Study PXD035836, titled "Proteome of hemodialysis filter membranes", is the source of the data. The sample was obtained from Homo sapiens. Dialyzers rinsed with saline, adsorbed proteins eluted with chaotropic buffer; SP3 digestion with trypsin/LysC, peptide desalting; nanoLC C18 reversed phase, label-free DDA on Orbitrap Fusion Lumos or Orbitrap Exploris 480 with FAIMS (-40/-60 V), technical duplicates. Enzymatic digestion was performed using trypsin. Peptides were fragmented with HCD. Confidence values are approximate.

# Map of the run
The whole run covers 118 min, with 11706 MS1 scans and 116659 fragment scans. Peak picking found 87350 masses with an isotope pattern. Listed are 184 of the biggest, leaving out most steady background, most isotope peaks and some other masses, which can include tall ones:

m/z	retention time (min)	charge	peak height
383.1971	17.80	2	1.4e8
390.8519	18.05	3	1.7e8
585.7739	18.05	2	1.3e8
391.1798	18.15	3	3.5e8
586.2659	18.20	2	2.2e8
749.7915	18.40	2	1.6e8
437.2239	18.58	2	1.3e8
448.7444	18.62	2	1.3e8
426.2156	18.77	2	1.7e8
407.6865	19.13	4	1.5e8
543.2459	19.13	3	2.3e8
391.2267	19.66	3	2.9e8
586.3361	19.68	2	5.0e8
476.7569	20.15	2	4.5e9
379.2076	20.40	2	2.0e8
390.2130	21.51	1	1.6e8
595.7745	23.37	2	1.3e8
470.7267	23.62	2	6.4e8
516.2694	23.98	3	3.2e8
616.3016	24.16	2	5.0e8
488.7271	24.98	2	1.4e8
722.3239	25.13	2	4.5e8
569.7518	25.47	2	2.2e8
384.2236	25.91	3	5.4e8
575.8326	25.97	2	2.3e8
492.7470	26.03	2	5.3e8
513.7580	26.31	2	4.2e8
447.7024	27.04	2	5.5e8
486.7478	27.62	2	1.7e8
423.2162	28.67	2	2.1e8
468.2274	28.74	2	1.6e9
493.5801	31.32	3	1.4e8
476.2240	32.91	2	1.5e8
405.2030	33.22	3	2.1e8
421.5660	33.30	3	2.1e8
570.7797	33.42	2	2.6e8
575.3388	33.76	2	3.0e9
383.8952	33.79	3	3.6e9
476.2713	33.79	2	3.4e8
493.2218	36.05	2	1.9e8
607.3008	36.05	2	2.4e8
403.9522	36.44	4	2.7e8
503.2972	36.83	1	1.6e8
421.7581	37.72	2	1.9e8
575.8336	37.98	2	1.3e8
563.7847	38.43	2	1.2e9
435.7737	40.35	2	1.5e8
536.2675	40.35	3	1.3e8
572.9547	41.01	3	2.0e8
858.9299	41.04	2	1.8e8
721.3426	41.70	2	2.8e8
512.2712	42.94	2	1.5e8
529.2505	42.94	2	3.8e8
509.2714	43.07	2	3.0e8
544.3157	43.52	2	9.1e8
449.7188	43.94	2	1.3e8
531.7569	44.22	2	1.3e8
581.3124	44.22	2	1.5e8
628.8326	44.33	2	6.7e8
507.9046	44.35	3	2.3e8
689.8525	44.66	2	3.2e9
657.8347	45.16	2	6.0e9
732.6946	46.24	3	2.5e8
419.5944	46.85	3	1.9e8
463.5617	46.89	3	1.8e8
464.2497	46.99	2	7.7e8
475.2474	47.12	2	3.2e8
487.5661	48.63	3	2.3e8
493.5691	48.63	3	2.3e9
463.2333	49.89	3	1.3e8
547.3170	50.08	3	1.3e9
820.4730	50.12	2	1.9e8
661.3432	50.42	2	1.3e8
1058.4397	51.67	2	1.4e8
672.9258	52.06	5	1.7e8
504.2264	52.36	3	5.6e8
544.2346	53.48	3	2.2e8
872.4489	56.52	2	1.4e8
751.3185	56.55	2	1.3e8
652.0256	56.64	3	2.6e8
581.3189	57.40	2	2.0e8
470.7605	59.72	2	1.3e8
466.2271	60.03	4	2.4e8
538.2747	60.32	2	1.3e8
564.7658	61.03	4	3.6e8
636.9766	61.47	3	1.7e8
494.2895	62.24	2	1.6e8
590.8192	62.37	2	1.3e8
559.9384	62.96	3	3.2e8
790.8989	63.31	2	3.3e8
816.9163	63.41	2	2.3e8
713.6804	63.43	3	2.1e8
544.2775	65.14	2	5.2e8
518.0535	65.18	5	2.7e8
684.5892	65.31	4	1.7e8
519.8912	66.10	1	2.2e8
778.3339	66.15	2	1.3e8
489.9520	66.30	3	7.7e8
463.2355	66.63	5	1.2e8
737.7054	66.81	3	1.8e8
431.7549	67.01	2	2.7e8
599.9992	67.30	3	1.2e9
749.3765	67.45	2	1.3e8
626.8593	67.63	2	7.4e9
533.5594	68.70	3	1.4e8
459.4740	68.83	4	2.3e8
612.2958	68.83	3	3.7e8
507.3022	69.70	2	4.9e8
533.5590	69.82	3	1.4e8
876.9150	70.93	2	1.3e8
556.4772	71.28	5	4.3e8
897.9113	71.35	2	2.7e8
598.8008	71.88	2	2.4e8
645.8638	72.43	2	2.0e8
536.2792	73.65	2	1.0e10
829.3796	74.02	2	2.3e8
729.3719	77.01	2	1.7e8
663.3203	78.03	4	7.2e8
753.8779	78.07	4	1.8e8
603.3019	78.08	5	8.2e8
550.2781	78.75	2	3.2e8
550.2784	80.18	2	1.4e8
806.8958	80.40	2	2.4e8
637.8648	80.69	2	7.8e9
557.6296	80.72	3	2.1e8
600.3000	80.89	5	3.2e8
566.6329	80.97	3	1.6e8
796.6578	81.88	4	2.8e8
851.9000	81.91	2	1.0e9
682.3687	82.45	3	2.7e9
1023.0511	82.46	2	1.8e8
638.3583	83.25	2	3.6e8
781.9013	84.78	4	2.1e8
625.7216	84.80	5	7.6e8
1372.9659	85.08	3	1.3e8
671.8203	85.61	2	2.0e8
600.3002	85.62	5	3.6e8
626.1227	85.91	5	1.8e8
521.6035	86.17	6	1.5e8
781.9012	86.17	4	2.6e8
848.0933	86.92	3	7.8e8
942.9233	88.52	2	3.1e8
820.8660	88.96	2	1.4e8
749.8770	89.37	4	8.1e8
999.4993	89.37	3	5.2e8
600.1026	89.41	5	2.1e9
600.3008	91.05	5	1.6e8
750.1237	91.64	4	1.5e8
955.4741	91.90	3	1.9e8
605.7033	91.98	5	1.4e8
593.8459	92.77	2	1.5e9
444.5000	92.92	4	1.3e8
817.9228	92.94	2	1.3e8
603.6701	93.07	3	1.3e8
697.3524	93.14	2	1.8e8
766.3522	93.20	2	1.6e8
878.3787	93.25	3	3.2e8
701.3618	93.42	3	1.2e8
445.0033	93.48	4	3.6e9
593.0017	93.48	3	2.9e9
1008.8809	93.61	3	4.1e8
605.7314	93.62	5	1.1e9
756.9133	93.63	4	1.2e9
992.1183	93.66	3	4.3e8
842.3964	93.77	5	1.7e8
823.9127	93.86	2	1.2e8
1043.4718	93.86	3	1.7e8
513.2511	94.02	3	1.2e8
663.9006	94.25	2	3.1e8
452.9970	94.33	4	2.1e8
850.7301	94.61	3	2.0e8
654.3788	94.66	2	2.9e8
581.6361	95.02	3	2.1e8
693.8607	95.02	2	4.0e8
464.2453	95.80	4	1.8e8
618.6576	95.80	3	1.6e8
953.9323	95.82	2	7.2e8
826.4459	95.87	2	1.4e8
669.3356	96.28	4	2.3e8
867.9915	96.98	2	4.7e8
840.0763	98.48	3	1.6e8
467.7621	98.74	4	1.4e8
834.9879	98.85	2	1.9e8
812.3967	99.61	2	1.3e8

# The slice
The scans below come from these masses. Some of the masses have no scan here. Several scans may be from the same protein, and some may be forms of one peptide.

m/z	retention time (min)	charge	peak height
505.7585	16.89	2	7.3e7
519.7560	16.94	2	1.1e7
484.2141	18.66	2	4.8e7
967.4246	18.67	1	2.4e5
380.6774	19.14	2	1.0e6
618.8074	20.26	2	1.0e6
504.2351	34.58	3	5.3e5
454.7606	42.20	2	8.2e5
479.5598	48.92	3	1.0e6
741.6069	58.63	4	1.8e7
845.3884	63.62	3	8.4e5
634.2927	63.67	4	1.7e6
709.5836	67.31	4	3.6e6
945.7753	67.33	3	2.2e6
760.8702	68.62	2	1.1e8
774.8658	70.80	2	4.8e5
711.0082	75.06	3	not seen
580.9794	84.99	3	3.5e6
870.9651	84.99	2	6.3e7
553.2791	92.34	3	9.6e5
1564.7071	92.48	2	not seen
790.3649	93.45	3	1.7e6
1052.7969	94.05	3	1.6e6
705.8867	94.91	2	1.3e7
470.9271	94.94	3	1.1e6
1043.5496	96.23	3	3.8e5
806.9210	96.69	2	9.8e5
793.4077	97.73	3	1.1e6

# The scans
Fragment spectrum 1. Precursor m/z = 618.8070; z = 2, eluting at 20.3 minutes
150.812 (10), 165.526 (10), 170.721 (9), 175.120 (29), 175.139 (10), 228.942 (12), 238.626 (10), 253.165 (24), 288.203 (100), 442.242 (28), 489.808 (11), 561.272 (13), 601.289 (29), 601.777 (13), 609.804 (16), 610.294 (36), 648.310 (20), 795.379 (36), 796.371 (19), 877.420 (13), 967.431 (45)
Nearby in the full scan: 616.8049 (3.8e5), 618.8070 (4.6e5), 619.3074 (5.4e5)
Peak assignments: 175.120 [y1], 253.165 [b2-NH3], 442.242 [b4], 561.272 [y5], 609.804 [parent-H2O^2], 610.294 [parent-NH3^2], 648.310 [y6], 795.379 [y7], 967.431 [y9]
Rank 1: LRGDFSSANNR
Conf.: very strong, 99%

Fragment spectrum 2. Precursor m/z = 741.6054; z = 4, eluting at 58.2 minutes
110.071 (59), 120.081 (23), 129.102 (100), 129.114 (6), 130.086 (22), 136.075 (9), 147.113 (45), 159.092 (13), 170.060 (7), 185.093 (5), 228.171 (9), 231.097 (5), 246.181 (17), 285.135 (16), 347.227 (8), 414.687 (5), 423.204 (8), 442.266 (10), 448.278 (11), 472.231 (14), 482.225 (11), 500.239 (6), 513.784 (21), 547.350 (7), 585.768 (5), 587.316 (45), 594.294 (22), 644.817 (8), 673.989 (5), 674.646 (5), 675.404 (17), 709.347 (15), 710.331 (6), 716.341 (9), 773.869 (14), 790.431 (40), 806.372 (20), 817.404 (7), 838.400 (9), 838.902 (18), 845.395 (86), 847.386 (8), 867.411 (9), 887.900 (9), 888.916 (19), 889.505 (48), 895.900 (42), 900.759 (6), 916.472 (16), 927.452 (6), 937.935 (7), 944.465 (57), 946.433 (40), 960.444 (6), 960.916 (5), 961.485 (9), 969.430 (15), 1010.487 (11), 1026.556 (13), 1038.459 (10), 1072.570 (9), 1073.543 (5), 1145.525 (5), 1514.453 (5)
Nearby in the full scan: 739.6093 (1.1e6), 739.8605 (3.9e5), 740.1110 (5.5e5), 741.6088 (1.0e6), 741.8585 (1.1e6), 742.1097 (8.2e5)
Peak assignments: 110.071 [Imm-H], 120.081 [Imm-F], 129.102 [y1-H2O], 129.114 [Imm-R], 130.086 [y1-NH3], 147.113 [y1], 159.092 [Imm-W], 228.171 [y2-H2O], 231.097 [internal-TE], 246.181 [y2], 285.135 [internal-FH], 347.227 [y3], 414.687 [b6-NH3^2], 423.204 [b6^2], 448.278 [y4], 472.231 [b3], 513.784 [y9^2], 547.350 [y5], 587.316 [y10^2], 594.294 [b9^2], 644.817 [b10^2], 673.989 [y17^3], 675.404 [y6], 709.347 [b11^2], 716.341 [b5], 773.869 [b12^2], 790.431 [y7], 806.372 [b19^3], 817.404 [a6], 838.400 [b13^2], 838.902 [b13^2 isotope], 845.395 [b6], 888.916 [y15^2], 889.505 [y8], 895.900 [b14^2], 916.472 [a7], 927.452 [b7-NH3], 937.935 [y16-NH3^2], 944.465 [b7], 946.433 [y16^2], 960.444 [b15-H2O^2], 960.916 [b15-NH3^2], 969.430 [b15^2], 1010.487 [y17^2], 1026.556 [y9], 1072.570 [b8]
Rank 1: WERPFEVKDTEEEDFHVDQVTTVK
Conf.: very strong, 99%

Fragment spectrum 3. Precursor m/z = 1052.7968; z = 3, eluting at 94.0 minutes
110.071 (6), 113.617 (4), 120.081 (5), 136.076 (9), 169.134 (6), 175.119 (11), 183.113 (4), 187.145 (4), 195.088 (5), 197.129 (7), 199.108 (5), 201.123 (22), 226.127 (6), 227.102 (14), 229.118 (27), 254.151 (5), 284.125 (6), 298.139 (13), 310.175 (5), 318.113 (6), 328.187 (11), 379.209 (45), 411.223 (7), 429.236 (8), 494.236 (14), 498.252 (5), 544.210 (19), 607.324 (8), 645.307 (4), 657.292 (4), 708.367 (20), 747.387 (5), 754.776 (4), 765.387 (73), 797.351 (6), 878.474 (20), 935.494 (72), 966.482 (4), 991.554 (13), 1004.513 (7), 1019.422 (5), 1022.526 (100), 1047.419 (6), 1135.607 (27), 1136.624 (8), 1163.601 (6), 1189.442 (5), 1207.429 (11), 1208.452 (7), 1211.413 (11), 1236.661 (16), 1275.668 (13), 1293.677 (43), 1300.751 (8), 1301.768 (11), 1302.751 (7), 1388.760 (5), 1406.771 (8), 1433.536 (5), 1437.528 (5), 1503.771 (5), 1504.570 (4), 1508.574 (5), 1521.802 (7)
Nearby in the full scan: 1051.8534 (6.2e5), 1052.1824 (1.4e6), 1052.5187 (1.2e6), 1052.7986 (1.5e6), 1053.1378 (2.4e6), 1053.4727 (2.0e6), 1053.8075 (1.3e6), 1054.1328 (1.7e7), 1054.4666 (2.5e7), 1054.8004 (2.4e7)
Peak assignments: 120.081 [Imm-F], 175.119 [y1], 199.108 [internal-PE-CO], 201.123 [a2], 227.102 [internal-PE], 229.118 [b2], 298.139 [internal-PEA], 310.175 [b3-H2O], 318.113 [internal-AMD], 328.187 [b3], 379.209 [y3], 411.223 [b4-H2O], 429.236 [b4], 494.236 [y4], 498.252 [b5-H2O], 544.210 [internal-PEAMD], 607.324 [y5], 645.307 [b6], 657.292 [internal-PEAMDL], 708.367 [y6], 747.387 [y7-H2O], 765.387 [y7], 878.474 [y8], 935.494 [y9], 966.482 [y19-H2O^2], 1004.513 [y10-H2O], 1019.422 [a10], 1022.526 [y10], 1047.419 [b10], 1135.607 [y11], 1189.442 [b11-H2O], 1207.429 [b11], 1236.661 [y12], 1275.668 [y13-H2O], 1293.677 [y13], 1388.760 [y14-H2O], 1406.771 [y14], 1433.536 [b13], 1503.771 [y15-H2O], 1504.570 [b14], 1521.802 [y15]
Rank 1: EVVTSEDGS(fo)DC(cam)PEAMDLGTLSGIGTLDGFR
Conf.: moderate, 80%
Competing matches: something unlisted - very weak, 20%

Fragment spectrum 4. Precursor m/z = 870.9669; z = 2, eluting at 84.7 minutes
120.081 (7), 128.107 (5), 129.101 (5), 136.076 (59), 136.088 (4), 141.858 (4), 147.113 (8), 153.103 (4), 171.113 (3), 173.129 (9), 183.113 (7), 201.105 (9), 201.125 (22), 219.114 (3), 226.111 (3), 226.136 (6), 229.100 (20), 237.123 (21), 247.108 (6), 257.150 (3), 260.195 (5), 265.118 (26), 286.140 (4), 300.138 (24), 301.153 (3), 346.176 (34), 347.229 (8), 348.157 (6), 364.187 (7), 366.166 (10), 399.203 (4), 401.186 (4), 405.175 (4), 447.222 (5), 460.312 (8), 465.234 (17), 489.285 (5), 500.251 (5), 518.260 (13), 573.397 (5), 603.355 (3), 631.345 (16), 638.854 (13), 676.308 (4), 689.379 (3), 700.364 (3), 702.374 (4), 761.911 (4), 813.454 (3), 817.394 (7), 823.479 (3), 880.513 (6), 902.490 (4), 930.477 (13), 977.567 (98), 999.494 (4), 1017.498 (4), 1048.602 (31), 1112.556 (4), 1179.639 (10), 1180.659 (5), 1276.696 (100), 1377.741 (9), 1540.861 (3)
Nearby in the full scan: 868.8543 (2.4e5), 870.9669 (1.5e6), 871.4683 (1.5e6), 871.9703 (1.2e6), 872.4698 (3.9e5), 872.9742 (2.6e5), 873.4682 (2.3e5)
Peak assignments: 129.101 [y1-H2O], 136.076 [Imm-Y], 147.113 [y1], 173.129 [a2], 183.113 [b2-H2O], 201.105 [internal-PM-CO], 201.125 [b2], 229.100 [internal-PM], 237.123 [internal-TY-CO], 247.108 [internal-TY-H2O], 260.195 [y2], 265.118 [internal-TY], 300.138 [internal-PMA], 346.176 [b3-H2O], 347.229 [y3], 348.157 [internal-TYT-H2O], 364.187 [b3], 366.166 [internal-TYT], 401.186 [internal-TPMA], 405.175 [internal-PGSY], 447.222 [b4-H2O], 460.312 [y4], 465.234 [b4], 489.285 [y9^2], 518.260 [internal-PGSYL], 573.397 [y5], 631.345 [internal-PGSYLI], 638.854 [y12^2], 689.379 [y13^2], 880.513 [y8], 977.567 [y9], 1048.602 [y10], 1179.639 [y11], 1276.696 [y12], 1377.741 [y13]
Rank 1: VTYTPMAPGSYLISIK
Conf.: very strong, 99%

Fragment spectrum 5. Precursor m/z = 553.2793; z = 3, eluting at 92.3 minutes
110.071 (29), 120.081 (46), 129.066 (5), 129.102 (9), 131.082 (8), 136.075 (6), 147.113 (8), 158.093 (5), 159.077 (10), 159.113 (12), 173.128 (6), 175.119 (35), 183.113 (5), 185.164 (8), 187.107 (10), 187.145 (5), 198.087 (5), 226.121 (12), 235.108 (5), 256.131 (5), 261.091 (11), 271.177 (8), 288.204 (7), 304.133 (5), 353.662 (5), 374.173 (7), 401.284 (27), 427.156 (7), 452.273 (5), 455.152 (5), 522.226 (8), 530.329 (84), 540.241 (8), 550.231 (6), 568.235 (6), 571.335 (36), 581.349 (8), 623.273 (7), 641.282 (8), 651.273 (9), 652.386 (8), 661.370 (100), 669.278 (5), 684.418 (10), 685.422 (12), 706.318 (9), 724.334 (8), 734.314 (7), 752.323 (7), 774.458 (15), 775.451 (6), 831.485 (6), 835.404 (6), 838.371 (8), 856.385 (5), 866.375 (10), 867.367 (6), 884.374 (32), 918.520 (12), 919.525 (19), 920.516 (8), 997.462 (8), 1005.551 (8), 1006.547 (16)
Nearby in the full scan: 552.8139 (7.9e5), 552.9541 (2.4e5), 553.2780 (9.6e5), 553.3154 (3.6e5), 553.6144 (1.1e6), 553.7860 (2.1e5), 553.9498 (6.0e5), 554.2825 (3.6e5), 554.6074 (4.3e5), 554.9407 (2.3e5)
Peak assignments: 110.071 [Imm-H], 158.093 [y1-NH3], 175.119 [y1], 261.091 [internal-ME], 271.177 [y2-NH3], 288.204 [y2], 374.173 [internal-IME], 401.284 [y3], 427.156 [a4], 455.152 [b4], 530.329 [y4], 540.241 [a5], 550.231 [b5-H2O], 568.235 [b5], 651.273 [b6-H2O], 661.370 [y5], 669.278 [b6], 752.323 [b7-H2O], 774.458 [y6], 884.374 [b8], 997.462 [b9]
Rank 1: DS(fo)HSLTTNIMEILR
Conf.: very weak, 30%
Competing matches: DSHS(fo)LTTNIMEILR - very weak, 30%; DSHSLT(fo)TNIMEILR - very weak, 20%; DSHSLTT(fo)NIMEILR - very weak, 5%; something unlisted - very weak, 15%
Same sequence; the site is what is uncertain.

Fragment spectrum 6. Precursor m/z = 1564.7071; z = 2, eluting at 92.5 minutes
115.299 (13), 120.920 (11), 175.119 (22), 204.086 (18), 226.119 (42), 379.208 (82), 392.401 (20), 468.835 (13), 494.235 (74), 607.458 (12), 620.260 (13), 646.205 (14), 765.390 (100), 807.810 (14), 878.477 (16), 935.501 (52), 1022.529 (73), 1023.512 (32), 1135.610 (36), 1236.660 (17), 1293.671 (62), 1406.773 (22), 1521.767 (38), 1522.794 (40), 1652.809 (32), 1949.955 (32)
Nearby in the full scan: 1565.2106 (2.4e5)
Peak assignments: 175.119 [y1], 379.208 [y3], 494.235 [y4], 765.390 [y7], 878.477 [y8], 935.501 [y9], 1022.529 [y10], 1135.610 [y11], 1236.660 [y12], 1293.671 [y13], 1406.773 [y14], 1521.767 [y15], 1652.809 [y16], 1949.955 [y19]
Rank 1: EVVTSEDGSDC(cam)PEAMDLGTLSGIGTLDGFR
Conf.: strong, 90%

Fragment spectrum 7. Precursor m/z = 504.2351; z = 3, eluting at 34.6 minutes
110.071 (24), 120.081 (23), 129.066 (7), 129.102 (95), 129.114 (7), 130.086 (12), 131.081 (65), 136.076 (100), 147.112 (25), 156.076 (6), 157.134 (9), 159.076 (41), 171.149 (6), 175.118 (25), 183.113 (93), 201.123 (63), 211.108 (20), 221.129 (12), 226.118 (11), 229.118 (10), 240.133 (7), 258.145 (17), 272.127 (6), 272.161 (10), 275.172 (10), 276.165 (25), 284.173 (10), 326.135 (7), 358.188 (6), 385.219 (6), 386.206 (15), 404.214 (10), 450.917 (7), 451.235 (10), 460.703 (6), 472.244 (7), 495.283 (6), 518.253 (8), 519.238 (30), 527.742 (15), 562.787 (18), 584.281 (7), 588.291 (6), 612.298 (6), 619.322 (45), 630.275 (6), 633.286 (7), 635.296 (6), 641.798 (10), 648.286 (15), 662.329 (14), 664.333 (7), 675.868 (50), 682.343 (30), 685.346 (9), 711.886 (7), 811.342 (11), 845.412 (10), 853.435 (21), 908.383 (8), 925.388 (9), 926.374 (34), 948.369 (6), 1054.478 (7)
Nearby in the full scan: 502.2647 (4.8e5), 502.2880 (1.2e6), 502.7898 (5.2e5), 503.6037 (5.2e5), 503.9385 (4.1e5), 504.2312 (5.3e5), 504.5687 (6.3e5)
Peak assignments: 129.102 [y1-H2O], 130.086 [y1-NH3], 136.076 [Imm-Y], 147.112 [y1], 201.123 [a2], 211.108 [b2-H2O], 229.118 [b2], 258.145 [y2-NH3], 275.172 [y2], 326.135 [b3-H2O], 386.206 [y3-H2O], 404.214 [y3], 472.244 [internal-DLKD], 519.238 [y4], 527.742 [y8^2], 584.281 [y9^2], 630.275 [y5-H2O], 633.286 [y10-NH3^2], 641.798 [y10^2], 648.286 [y5], 682.343 [b6-H2O], 811.342 [y6], 845.412 [b7-H2O], 926.374 [y7], 1054.478 [y8]
Rank 1: EVDLKDYEDQ(deam)QK
Conf.: strong, 90%
Competing matches: EVDLKDYEDQQ(deam)K - very weak, 5%
Same sequence; the site is what is uncertain.

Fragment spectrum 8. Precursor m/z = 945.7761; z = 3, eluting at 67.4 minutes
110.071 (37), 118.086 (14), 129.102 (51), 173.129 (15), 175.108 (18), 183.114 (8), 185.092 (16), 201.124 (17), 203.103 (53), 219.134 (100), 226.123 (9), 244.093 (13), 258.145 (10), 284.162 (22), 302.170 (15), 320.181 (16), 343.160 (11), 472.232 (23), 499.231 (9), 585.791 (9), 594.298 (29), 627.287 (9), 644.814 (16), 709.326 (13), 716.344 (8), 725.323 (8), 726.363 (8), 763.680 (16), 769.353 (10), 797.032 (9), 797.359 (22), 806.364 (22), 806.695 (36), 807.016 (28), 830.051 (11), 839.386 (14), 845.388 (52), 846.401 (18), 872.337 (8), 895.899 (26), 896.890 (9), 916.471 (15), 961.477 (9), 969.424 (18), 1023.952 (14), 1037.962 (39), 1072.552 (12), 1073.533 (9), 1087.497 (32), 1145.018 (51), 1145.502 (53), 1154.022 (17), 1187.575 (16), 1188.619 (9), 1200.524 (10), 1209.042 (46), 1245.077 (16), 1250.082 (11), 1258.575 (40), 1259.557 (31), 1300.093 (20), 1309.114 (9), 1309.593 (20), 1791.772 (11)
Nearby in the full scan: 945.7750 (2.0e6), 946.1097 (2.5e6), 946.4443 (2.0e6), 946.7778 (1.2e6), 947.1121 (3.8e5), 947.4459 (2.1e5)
Relative to scan 2, this peptide measures about 128.09 Da lighter. Recurring here: scan 2's b3, b5, b6, b8, b9^2, b10^2, b14^2 and b15^2. Shifted by that mass: that scan's y3 to 219.134 (y2 here).
Peak assignments: 110.071 [Imm-H], 118.086 [y1], 175.108 [internal-TT-CO], 185.092 [internal-TT-H2O], 201.124 [y2-H2O], 203.103 [internal-TT], 219.134 [y2], 244.093 [internal-DQ], 302.170 [y3-H2O], 320.181 [y3], 343.160 [internal-VDQ], 472.232 [b3], 499.231 [internal-DFHV], 585.791 [b9-NH3^2], 594.298 [b9^2], 644.814 [b10^2], 716.344 [b5], 845.388 [b6], 895.899 [b14^2], 969.424 [b15^2], 1037.962 [b16^2], 1072.552 [b8], 1087.497 [b17^2], 1145.018 [b18^2], 1187.575 [b9], 1200.524 [b19-NH3^2], 1209.042 [b19^2], 1250.082 [b20-NH3^2], 1258.575 [b20^2], 1300.093 [b21-H2O^2], 1309.114 [b21^2]
Rank 1: WERPFEVKDTEEEDFHVDQVTTV
Conf.: very strong, 99%

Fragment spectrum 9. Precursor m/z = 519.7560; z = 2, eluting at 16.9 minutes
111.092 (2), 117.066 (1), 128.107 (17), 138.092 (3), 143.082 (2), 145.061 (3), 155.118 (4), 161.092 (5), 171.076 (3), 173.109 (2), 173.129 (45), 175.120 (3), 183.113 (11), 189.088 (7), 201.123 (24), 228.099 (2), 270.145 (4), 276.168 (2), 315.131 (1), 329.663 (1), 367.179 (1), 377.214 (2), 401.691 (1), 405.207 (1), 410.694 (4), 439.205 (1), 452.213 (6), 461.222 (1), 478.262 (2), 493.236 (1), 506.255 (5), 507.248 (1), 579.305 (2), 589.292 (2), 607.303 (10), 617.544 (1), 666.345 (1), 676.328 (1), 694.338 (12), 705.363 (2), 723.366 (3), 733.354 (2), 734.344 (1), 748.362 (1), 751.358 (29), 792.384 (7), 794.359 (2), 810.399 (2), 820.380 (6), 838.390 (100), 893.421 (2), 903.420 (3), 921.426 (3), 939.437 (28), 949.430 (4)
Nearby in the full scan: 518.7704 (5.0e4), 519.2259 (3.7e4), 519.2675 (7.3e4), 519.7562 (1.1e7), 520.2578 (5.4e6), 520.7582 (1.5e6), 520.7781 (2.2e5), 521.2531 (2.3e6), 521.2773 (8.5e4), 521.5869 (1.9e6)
Peak assignments: 117.066 [internal-SG-CO], 145.061 [internal-SG], 161.092 [internal-TS-CO], 171.076 [internal-TS-H2O], 173.129 [a2], 175.120 [y1], 183.113 [b2-H2O], 189.088 [internal-TS], 201.123 [b2], 270.145 [b3-H2O], 276.168 [y2], 367.179 [y7-H2O^2], 377.214 [y3], 410.694 [y8-H2O^2], 461.222 [y9-H2O^2], 506.255 [y4], 589.292 [y5-H2O], 607.303 [y5], 676.328 [y6-H2O], 694.338 [y6], 733.354 [y7-H2O], 751.358 [y7], 820.380 [y8-H2O], 838.390 [y8], 921.426 [y9-H2O], 939.437 [y9]
Rank 1: VTSGSTT(fo)TTR
Conf.: very weak, 35%
Competing matches: VTSGSTTT(fo)TR - very weak, 25%; VTSGST(fo)TTTR - very weak, 25%; something unlisted - very weak, 15%
Same sequence; the site is what is uncertain.

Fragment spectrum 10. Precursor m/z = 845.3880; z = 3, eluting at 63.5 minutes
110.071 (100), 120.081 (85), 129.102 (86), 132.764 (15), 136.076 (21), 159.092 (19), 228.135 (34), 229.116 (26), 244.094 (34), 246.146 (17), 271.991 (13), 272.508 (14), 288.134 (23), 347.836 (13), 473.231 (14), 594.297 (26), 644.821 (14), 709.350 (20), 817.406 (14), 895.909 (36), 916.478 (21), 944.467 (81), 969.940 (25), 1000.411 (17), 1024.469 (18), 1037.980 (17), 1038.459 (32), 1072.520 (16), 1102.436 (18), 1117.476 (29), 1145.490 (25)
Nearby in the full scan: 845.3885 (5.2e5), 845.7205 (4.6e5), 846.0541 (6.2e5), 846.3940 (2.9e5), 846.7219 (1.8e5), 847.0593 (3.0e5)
Compared with scan 8, the neutral mass is about 301.16 Da lighter. Recurring here: scan 8's b9^2, b10^2, b14^2 and b16^2.
Peak assignments: 110.071 [Imm-H], 120.081 [Imm-F], 159.092 [Imm-W], 228.135 [y2-H2O], 229.116 [y2-NH3], 244.094 [internal-DQ], 246.146 [y2], 288.134 [a2], 594.297 [b9^2], 644.821 [b10^2], 709.350 [b11^2], 895.909 [b14^2], 944.467 [b7], 1037.980 [b16^2], 1117.476 [y9]
Rank 1: WERPFEVKDTEEEDFHVDQV
Conf.: strong, 90%

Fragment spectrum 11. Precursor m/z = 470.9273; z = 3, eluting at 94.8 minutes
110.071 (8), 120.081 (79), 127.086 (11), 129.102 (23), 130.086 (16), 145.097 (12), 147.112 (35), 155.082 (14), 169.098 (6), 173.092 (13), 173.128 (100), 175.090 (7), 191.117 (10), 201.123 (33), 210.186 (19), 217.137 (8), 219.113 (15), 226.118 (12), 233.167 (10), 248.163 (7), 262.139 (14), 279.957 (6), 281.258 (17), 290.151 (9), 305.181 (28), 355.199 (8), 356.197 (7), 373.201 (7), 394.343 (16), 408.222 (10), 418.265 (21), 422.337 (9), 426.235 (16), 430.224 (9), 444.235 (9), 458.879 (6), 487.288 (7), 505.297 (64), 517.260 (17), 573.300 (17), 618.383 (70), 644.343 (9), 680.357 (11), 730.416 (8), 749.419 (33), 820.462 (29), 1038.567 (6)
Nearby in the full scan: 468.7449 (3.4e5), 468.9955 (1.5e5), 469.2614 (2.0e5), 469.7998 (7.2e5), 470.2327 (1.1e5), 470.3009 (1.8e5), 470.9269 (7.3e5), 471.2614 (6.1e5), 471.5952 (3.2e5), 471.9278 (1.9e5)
Peak assignments: 120.081 [Imm-F], 129.102 [y1-H2O], 130.086 [y1-NH3], 145.097 [internal-AT-CO], 147.112 [y1], 155.082 [internal-AT-H2O], 173.092 [internal-AT], 173.128 [a2], 191.117 [internal-AF-CO], 201.123 [b2], 219.113 [internal-AF], 248.163 [y2], 290.151 [internal-AFA], 305.181 [y3], 355.199 [b4-H2O], 373.201 [b4], 418.265 [y4], 426.235 [b5-H2O], 487.288 [y5-H2O], 505.297 [y5], 573.300 [b6-H2O], 618.383 [y6], 644.343 [b7-H2O], 749.419 [y7], 820.462 [y8], 1038.567 [y10]
Rank 1: SIATAFAMLSLGTK
Conf.: very strong, 99%

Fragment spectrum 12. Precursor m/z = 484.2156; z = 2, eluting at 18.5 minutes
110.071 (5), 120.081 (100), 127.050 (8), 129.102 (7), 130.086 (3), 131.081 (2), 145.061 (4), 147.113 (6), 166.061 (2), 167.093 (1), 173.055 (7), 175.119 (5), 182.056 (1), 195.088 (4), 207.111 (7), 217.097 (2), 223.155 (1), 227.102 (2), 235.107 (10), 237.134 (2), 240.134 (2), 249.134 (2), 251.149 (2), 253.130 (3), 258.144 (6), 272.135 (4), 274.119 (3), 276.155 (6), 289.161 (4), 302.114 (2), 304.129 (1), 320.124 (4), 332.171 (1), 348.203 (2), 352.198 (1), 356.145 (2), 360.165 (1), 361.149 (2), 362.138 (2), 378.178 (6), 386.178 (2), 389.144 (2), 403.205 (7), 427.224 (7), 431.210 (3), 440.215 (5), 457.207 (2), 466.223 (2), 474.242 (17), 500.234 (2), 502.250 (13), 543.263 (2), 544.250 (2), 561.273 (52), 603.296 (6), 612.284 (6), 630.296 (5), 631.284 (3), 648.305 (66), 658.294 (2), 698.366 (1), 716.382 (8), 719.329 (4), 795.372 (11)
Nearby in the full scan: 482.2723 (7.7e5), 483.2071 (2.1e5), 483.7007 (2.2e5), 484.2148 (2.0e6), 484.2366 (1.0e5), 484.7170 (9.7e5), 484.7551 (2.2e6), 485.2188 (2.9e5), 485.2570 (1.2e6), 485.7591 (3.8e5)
Against scan 1, this peptide measures about 269.18 Da lighter. Shared peaks include that scan's y1, y5, y6 and y7. Shifted by that mass: scan 1's b4 to 173.055 (b2 here).
Peak assignments: 120.081 [Imm-F], 145.061 [a2], 173.055 [b2], 175.119 [y1], 207.111 [internal-FS-CO], 217.097 [internal-FS-H2O], 235.107 [internal-FS], 272.135 [y2-NH3], 289.161 [y2], 302.114 [b3-H2O], 320.124 [b3], 386.178 [y3-NH3], 389.144 [b4-H2O], 403.205 [y3], 474.242 [y4], 543.263 [y5-H2O], 544.250 [y5-NH3], 561.273 [y5], 630.296 [y6-H2O], 631.284 [y6-NH3], 648.305 [y6], 795.372 [y7]
Rank 1: GDFSSANNR
Conf.: very strong, 99%

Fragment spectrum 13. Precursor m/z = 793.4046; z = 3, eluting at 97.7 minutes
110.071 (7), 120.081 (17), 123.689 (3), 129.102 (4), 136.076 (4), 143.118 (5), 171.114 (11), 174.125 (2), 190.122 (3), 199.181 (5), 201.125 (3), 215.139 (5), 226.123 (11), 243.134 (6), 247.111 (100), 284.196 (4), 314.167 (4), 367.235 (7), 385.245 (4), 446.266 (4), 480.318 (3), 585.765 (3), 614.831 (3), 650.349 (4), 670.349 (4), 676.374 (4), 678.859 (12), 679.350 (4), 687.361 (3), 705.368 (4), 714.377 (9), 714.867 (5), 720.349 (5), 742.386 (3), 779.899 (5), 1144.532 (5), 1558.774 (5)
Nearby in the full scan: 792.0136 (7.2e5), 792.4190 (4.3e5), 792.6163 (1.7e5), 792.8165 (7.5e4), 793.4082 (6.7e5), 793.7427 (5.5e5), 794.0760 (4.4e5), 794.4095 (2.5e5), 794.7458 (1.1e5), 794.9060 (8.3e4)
Peak assignments: 120.081 [Imm-F], 143.118 [a2], 171.114 [b2], 215.139 [internal-LT], 243.134 [internal-LE], 247.111 [y2], 284.196 [b3], 367.235 [b4-H2O], 385.245 [b4], 480.318 [b5-H2O], 614.831 [b12^2], 650.349 [b13^2], 670.349 [b14-NH3^2], 678.859 [b14^2], 705.368 [b15-H2O^2], 714.377 [b15^2], 742.386 [b7], 779.899 [b16^2], 1558.774 [b16]
Rank 1: AVLTIDEKGTEAAGAMFLEAIPM
Conf.: strong, 90%

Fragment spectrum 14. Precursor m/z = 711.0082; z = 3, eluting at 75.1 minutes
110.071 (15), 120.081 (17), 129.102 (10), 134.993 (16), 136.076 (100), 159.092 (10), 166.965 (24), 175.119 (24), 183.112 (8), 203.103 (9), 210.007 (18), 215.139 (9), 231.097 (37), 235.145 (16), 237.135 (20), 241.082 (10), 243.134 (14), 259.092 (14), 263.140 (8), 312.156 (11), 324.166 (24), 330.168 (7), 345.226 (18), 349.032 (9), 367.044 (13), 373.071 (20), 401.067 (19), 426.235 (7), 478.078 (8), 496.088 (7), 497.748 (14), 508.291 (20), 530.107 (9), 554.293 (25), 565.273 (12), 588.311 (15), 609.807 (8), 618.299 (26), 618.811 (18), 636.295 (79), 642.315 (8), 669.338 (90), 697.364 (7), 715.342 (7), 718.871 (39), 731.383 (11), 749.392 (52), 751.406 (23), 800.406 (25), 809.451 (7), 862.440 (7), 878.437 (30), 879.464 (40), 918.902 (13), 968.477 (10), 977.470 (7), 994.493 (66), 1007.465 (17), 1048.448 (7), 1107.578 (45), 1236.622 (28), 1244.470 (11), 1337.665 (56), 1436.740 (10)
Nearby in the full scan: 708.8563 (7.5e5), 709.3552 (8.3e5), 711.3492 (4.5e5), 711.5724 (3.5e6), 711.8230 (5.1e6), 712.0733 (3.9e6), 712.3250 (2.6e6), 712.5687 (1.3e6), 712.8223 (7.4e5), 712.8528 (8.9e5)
Peak assignments: 136.076 [Imm-Y], 175.119 [y1], 203.103 [internal-TE-CO], 215.139 [a2], 231.097 [internal-TE], 235.145 [internal-YV-CO], 241.082 [internal-EE-H2O], 243.134 [b2], 259.092 [internal-EE], 263.140 [internal-YV], 312.156 [internal-VTE-H2O], 330.168 [internal-VTE], 345.226 [y3], 497.748 [y8^2], 508.291 [y4], 554.293 [y9^2], 609.807 [y10-H2O^2], 618.811 [y10^2], 669.338 [y11^2], 718.871 [y12^2], 751.406 [y6], 800.406 [y13^2], 862.440 [y7-NH3], 879.464 [y7], 977.470 [y8-NH3], 994.493 [y8], 1107.578 [y9], 1236.622 [y10], 1337.665 [y11], 1436.740 [y12]
Rank 1: LEEC(cam)YVTEIDQDKYAVR
Conf.: very strong, 99%

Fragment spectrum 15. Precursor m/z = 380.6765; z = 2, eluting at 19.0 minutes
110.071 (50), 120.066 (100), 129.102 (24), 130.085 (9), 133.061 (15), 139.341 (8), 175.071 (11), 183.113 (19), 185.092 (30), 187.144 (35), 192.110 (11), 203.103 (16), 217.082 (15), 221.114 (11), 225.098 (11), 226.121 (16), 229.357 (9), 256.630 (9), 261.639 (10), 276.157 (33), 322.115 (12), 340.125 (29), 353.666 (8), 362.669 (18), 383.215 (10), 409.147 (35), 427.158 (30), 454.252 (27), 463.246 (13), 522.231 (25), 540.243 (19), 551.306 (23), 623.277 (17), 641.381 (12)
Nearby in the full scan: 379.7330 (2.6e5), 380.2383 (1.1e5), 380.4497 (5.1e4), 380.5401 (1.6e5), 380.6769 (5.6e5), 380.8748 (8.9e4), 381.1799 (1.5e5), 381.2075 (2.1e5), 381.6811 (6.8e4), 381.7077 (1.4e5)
Peak assignments: 110.071 [Imm-H], 120.066 [y1], 175.071 [a2], 203.103 [y2-H2O], 221.114 [y2], 225.098 [internal-SH], 322.115 [b3-H2O], 340.125 [b3], 409.147 [b4-H2O], 427.158 [b4], 522.231 [b5-H2O], 540.243 [b5], 623.277 [b6-H2O]
Rank 1: DSHSLTT
Conf.: very strong, 98%

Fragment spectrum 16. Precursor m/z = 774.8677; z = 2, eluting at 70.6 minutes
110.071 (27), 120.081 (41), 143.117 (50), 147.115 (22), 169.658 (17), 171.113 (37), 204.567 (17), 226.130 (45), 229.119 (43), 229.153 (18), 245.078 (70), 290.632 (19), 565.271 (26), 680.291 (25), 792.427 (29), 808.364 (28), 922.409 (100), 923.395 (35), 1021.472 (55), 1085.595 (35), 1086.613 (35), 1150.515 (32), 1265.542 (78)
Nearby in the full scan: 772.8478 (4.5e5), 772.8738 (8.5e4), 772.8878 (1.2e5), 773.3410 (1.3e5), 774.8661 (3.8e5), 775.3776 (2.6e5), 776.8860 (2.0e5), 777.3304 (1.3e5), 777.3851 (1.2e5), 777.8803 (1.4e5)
Peak assignments: 120.081 [Imm-F], 143.117 [a2], 171.113 [b2], 229.119 [internal-ID], 245.078 [internal-DE], 565.271 [y4], 680.291 [y5], 808.364 [y6], 922.409 [y7], 1021.472 [y8], 1150.515 [y9], 1265.542 [y10]
Rank 1: GLIDEVNQDFT(fo)NR
Conf.: strong, 85%
Competing matches: something unlisted - very weak, 15%

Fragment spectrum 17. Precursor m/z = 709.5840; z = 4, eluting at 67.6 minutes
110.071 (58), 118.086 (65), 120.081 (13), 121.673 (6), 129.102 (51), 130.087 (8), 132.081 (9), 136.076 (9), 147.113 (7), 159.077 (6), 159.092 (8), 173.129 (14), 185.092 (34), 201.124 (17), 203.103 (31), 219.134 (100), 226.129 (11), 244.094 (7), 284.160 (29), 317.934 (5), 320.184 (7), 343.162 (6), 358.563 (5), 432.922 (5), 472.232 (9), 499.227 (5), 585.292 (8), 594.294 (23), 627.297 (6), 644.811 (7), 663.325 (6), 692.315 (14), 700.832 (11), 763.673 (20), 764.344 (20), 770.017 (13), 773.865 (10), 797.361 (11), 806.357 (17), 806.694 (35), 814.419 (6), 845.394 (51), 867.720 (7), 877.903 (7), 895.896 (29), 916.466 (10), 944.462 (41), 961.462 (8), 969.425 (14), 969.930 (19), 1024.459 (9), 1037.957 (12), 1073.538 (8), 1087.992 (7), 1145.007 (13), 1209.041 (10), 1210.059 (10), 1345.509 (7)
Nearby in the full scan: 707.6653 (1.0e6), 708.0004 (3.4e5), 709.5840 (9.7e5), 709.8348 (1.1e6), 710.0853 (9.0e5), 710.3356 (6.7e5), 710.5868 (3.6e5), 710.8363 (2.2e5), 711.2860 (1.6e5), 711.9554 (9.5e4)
Same neutral mass as scan 8, in a different charge state and at about the same time. The peaks in common include that scan's b14^2, b15^2, b16^2, b18^2, b19^2, y1, y2 and y3.
Peak assignments: 110.071 [Imm-H], 118.086 [y1], 120.081 [Imm-F], 159.092 [Imm-W], 185.092 [internal-TT-H2O], 201.124 [y2-H2O], 203.103 [internal-TT], 219.134 [y2], 244.094 [internal-DQ], 320.184 [y3], 343.162 [internal-VDQ], 472.232 [b3], 499.227 [internal-DFHV], 585.292 [b9-H2O^2], 594.294 [b9^2], 644.811 [b10^2], 692.315 [b16^3], 700.832 [b11-NH3^2], 763.673 [b18^3], 773.865 [b12^2], 806.357 [b19^3], 806.694 [b19^3 isotope], 845.394 [b6], 895.896 [b14^2], 916.466 [a7], 944.462 [b7], 969.425 [b15^2], 969.930 [b15^2 isotope], 1037.957 [b16^2], 1145.007 [b18^2], 1209.041 [b19^2]
Rank 1: WERPFEVKDTEEEDFHVDQVTTV
Conf.: very strong, 99%

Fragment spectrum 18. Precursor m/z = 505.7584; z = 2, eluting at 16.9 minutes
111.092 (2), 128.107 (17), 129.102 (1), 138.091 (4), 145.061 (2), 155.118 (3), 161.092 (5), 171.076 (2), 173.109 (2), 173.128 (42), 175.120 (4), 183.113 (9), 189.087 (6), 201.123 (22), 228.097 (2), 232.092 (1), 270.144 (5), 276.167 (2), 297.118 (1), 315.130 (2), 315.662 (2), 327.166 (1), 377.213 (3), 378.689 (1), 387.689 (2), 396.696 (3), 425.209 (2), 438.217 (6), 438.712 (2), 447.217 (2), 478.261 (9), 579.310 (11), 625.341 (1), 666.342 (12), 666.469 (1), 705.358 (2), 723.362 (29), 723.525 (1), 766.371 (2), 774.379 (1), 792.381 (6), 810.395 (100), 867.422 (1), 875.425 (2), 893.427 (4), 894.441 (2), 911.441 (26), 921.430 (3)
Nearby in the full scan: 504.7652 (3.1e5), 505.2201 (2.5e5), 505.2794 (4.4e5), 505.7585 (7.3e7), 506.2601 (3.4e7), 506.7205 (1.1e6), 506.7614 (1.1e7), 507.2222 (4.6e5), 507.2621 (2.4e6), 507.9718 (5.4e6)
Peak assignments: 145.061 [internal-SG], 161.092 [internal-TS-CO], 171.076 [internal-TS-H2O], 173.128 [a2], 175.120 [y1], 183.113 [b2-H2O], 189.087 [internal-TS], 201.123 [b2], 232.092 [internal-SGS], 270.144 [b3-H2O], 276.167 [y2], 327.166 [b4-H2O], 377.213 [y3], 396.696 [y8-H2O^2], 447.217 [y9-H2O^2], 478.261 [y4], 579.310 [y5], 666.342 [y6], 705.358 [y7-H2O], 723.362 [y7], 792.381 [y8-H2O], 810.395 [y8], 893.427 [y9-H2O], 911.441 [y9]
Rank 1: VTSGSTTTTR
Conf.: very strong, 99%

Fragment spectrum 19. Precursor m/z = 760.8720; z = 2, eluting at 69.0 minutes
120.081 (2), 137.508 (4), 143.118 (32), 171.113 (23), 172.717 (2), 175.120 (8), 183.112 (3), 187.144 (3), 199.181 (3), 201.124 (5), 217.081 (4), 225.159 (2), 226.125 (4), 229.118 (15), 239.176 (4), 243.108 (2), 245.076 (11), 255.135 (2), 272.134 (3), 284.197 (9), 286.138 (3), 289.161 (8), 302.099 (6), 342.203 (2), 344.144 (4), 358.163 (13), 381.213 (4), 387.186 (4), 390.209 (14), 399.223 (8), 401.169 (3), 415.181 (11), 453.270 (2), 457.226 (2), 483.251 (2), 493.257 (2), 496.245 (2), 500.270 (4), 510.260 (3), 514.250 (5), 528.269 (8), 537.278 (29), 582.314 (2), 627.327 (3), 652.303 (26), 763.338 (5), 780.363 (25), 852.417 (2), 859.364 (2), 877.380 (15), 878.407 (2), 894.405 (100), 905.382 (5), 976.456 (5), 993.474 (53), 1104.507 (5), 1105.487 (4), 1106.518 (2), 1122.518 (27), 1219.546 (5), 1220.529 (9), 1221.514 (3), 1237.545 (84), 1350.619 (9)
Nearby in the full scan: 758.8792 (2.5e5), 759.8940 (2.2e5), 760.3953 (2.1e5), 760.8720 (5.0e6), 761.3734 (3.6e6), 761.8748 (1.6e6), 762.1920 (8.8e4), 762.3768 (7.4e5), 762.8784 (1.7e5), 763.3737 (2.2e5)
Relative to scan 16, this peptide measures about 27.99 Da lighter. Recurring here: that scan's b2. Shifted by that mass: scan 16's y4 to 537.278, y5 to 652.303, y6 to 780.363, y7 to 894.405, y8 to 993.474.
Peak assignments: 120.081 [Imm-F], 143.118 [a2], 171.113 [b2], 175.120 [y1], 201.124 [internal-ID-CO], 217.081 [internal-DE-CO], 229.118 [internal-ID], 243.108 [internal-NQ], 245.076 [internal-DE], 272.134 [y2-NH3], 284.197 [b3], 289.161 [y2], 342.203 [internal-LID], 344.144 [internal-DEV], 358.163 [internal-IDE], 381.213 [b4-H2O], 390.209 [y3], 399.223 [b4], 457.226 [internal-IDEV], 500.270 [a5], 510.260 [b5-H2O], 528.269 [b5], 537.278 [y4], 652.303 [y5], 763.338 [y6-NH3], 780.363 [y6], 852.417 [b8-NH3], 877.380 [y7-NH3], 894.405 [y7], 976.456 [y8-NH3], 993.474 [y8], 1104.507 [y9-H2O], 1105.487 [y9-NH3], 1122.518 [y9], 1220.529 [y10-NH3], 1237.545 [y10], 1350.619 [y11]
Rank 1: GLIDEVNQDFTNR
Conf.: very strong, 99%

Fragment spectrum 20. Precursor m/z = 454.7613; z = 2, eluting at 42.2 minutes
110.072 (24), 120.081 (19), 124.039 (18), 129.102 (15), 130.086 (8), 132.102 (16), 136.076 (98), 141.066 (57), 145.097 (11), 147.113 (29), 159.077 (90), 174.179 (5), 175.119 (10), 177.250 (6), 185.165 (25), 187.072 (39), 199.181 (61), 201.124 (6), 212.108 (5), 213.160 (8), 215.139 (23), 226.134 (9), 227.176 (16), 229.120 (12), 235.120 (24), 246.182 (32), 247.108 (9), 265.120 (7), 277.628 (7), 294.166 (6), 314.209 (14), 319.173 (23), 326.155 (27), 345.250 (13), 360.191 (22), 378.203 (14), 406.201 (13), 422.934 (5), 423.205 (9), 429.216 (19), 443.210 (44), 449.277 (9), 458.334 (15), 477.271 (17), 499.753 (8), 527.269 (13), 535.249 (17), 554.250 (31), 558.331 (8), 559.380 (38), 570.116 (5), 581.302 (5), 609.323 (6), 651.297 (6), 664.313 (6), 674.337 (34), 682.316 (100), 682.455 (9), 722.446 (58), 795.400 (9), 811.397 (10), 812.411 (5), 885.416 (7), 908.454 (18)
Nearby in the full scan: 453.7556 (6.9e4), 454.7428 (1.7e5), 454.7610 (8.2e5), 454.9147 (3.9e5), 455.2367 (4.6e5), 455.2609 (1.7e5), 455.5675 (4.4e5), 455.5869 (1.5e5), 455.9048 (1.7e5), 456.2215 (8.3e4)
Peak assignments: 129.102 [y1-H2O], 130.086 [y1-NH3], 136.076 [Imm-Y], 147.113 [y1], 159.077 [a2], 187.072 [b2], 246.182 [y2], 314.209 [internal-TLV], 345.250 [y3], 360.191 [internal-YTL-H2O], 378.203 [internal-YTL], 458.334 [y4], 477.271 [internal-YTLV], 559.380 [y5], 722.446 [y6]
Rank 1: GEYTLVVK
Conf.: strong, 95%

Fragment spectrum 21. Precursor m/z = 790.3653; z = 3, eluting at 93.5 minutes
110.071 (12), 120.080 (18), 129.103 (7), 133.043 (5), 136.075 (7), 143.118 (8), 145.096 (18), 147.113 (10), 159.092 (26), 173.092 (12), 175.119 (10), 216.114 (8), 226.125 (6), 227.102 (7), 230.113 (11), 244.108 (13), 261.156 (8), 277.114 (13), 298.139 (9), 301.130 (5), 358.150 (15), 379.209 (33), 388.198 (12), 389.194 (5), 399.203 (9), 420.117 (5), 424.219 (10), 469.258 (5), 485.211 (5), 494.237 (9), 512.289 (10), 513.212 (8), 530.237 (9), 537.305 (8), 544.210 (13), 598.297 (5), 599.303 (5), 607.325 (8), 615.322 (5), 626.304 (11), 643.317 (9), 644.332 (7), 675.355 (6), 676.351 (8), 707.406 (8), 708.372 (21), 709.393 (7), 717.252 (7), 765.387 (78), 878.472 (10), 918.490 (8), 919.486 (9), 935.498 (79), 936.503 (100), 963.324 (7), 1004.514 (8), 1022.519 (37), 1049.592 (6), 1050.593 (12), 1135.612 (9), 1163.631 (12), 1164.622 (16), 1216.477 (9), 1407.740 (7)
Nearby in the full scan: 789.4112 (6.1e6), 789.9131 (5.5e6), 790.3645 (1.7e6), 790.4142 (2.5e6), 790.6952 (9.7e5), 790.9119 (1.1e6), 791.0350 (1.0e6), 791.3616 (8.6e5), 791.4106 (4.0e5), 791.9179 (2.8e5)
Compared with scan 6, the neutral mass is about 759.33 Da lighter. Recurring here: that scan's y1, y3, y4, y7, y8, y9, y10 and y11.
Peak assignments: 120.080 [Imm-F], 133.043 [Imm-C(cam)], 175.119 [y1], 298.139 [internal-PEA], 379.209 [y3], 420.117 [b4], 494.237 [y4], 544.210 [internal-PEAMD], 607.325 [y5], 708.372 [y6], 717.252 [b7], 765.387 [y7], 878.472 [y8], 935.498 [y9], 963.324 [b9], 1004.514 [y10-H2O], 1022.519 [y10], 1135.612 [y11], 1216.477 [b12-H2O]
Rank 1: GSDC(cam)PEAMDLGTLSGIGTLDGFR
Conf.: very strong, 99%

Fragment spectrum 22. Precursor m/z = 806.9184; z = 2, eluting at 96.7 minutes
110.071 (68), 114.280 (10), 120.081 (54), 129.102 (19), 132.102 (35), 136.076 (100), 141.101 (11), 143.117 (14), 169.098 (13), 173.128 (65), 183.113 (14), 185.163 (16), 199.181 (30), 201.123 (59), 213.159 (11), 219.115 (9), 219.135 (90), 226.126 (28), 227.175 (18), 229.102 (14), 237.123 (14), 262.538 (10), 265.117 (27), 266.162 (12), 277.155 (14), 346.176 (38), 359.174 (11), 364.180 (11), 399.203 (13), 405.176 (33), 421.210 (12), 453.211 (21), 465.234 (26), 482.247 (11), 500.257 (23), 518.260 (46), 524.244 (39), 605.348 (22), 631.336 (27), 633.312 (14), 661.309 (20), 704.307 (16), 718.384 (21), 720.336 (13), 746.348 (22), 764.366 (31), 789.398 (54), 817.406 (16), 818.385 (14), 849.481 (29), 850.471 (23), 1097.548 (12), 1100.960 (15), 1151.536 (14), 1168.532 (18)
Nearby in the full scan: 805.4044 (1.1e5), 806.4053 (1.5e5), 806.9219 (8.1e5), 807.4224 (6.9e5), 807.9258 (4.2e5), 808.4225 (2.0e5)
Compared with scan 4, the neutral mass is about 128.10 Da lighter. Shared peaks include that scan's b2 and b4. Shifted by that mass: that scan's y2 to 132.102 (y1 here), y3 to 219.135 (y2 here), y9 to 849.481 (y8 here).
Peak assignments: 132.102 [y1], 136.076 [Imm-Y], 173.128 [a2], 183.113 [b2-H2O], 201.123 [b2], 219.135 [y2], 346.176 [b3-H2O], 405.176 [internal-PGSY], 421.210 [internal-GSYL], 465.234 [b4], 518.260 [internal-PGSYL], 746.348 [b7-H2O], 764.366 [b7], 849.481 [y8], 1168.532 [b11]
Rank 1: VTYTPMAPGSYLISI
Conf.: very strong, 99%

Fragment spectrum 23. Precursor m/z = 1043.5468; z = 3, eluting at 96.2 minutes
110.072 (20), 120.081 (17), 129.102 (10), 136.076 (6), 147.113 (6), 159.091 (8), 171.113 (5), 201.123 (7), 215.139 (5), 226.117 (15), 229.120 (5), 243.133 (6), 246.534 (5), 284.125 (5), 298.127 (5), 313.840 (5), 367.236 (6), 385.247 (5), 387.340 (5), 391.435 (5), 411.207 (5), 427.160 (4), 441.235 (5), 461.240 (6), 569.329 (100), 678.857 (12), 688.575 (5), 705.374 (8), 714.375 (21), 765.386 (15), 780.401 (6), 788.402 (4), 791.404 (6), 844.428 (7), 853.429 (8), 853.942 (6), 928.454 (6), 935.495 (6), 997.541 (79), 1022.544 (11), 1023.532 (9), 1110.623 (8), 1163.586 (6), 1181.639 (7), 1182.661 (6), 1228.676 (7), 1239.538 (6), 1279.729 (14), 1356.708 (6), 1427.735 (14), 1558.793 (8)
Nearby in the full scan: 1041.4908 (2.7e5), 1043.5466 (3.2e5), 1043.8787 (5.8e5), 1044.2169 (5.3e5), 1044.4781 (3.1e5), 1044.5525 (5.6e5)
Relative to scan 13, the neutral mass is about 750.43 Da heavier. Shared peaks include scan 13's b2, b4, b14^2, b15^2 and b16. Moved by the same mass: that scan's y2 to 997.541 (y9 here).
Peak assignments: 120.081 [Imm-F], 129.102 [y1-H2O], 147.113 [y1], 171.113 [b2], 201.123 [internal-SI], 215.139 [internal-LT], 229.120 [internal-ID], 243.133 [internal-LE], 367.236 [b4-H2O], 385.247 [b4], 461.240 [internal-FLEA], 569.329 [y5], 678.857 [b14^2], 705.374 [b15-H2O^2], 714.375 [b15^2], 844.428 [b17-H2O^2], 853.429 [b17^2], 997.541 [y9], 1110.623 [y10], 1356.708 [b14], 1427.735 [b15], 1558.793 [b16]
Rank 1: AVLTIDEKGTEAAGAMFLEAIPMSIPPEVK
Conf.: strong, 90%

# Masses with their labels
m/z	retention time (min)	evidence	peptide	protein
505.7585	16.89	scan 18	VTSGSTTTTR	FGA
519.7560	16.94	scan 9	VTSGSTT(fo)TTR (site uncertain)	FGA
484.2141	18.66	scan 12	GDFSSANNR	FGA
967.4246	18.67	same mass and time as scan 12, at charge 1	GDFSSANNR	FGA
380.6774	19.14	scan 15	DSHSLTT	FGA
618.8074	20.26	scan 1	LRGDFSSANNR	FGA
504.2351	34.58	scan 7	EVDLKDYEDQ(deam)QK (site uncertain)	FGA
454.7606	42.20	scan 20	GEYTLVVK	FLNA
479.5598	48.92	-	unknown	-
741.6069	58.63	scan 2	WERPFEVKDTEEEDFHVDQVTTVK	SERPINA1
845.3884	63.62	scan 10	WERPFEVKDTEEEDFHVDQV	SERPINA1
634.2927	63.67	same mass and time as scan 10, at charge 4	WERPFEVKDTEEEDFHVDQV	SERPINA1
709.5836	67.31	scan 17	WERPFEVKDTEEEDFHVDQVTTV	SERPINA1
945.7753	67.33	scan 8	WERPFEVKDTEEEDFHVDQVTTV	SERPINA1
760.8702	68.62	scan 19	GLIDEVNQDFTNR	FGA
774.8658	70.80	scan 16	GLIDEVNQDFT(fo)NR	FGA
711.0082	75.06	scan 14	LEEC(cam)YVTEIDQDKYAVR	FLNA
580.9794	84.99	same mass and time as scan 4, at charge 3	VTYTPMAPGSYLISIK	FLNA
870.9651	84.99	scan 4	VTYTPMAPGSYLISIK	FLNA
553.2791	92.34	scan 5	DS(fo)HSLTTNIMEILR (site uncertain)	FGA
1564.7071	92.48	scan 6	EVVTSEDGSDC(cam)PEAMDLGTLSGIGTLDGFR	FGA
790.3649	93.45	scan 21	GSDC(cam)PEAMDLGTLSGIGTLDGFR	FGA
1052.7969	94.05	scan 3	EVVTSEDGS(fo)DC(cam)PEAMDLGTLSGIGTLDGFR (uncertain)	FGA, if the peptide is right
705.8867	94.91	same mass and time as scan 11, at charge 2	SIATAFAMLSLGTK	SERPINA1
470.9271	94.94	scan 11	SIATAFAMLSLGTK	SERPINA1
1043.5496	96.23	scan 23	AVLTIDEKGTEAAGAMFLEAIPMSIPPEVK	SERPINA1
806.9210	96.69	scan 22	VTYTPMAPGSYLISI	FLNA
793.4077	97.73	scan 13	AVLTIDEKGTEAAGAMFLEAIPM	SERPINA1

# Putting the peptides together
- Scans 1, 5, 6, 7, 9, 12, 15, 16, 18, 19 and 21: 9 peptides of Fibrinogen alpha chain (FGA, P02671). These scans cover residues 72-84, 101-123, 191-202, 449-458 and 481-510 of its 866 residues. Scan 3 may belong here too.
- Scans 2, 8, 10, 11, 13, 17 and 23: 6 peptides of Alpha-1-antitrypsin (SERPINA1, P01009). These scans cover residues 80-93, 218-241 and 360-389 of its 418 residues.
- Scans 4, 14, 20 and 22: 4 peptides of Filamin-A (FLNA, P21333). These scans cover residues 2375-2391, 2485-2500 and 2624-2631 of its 2647 residues.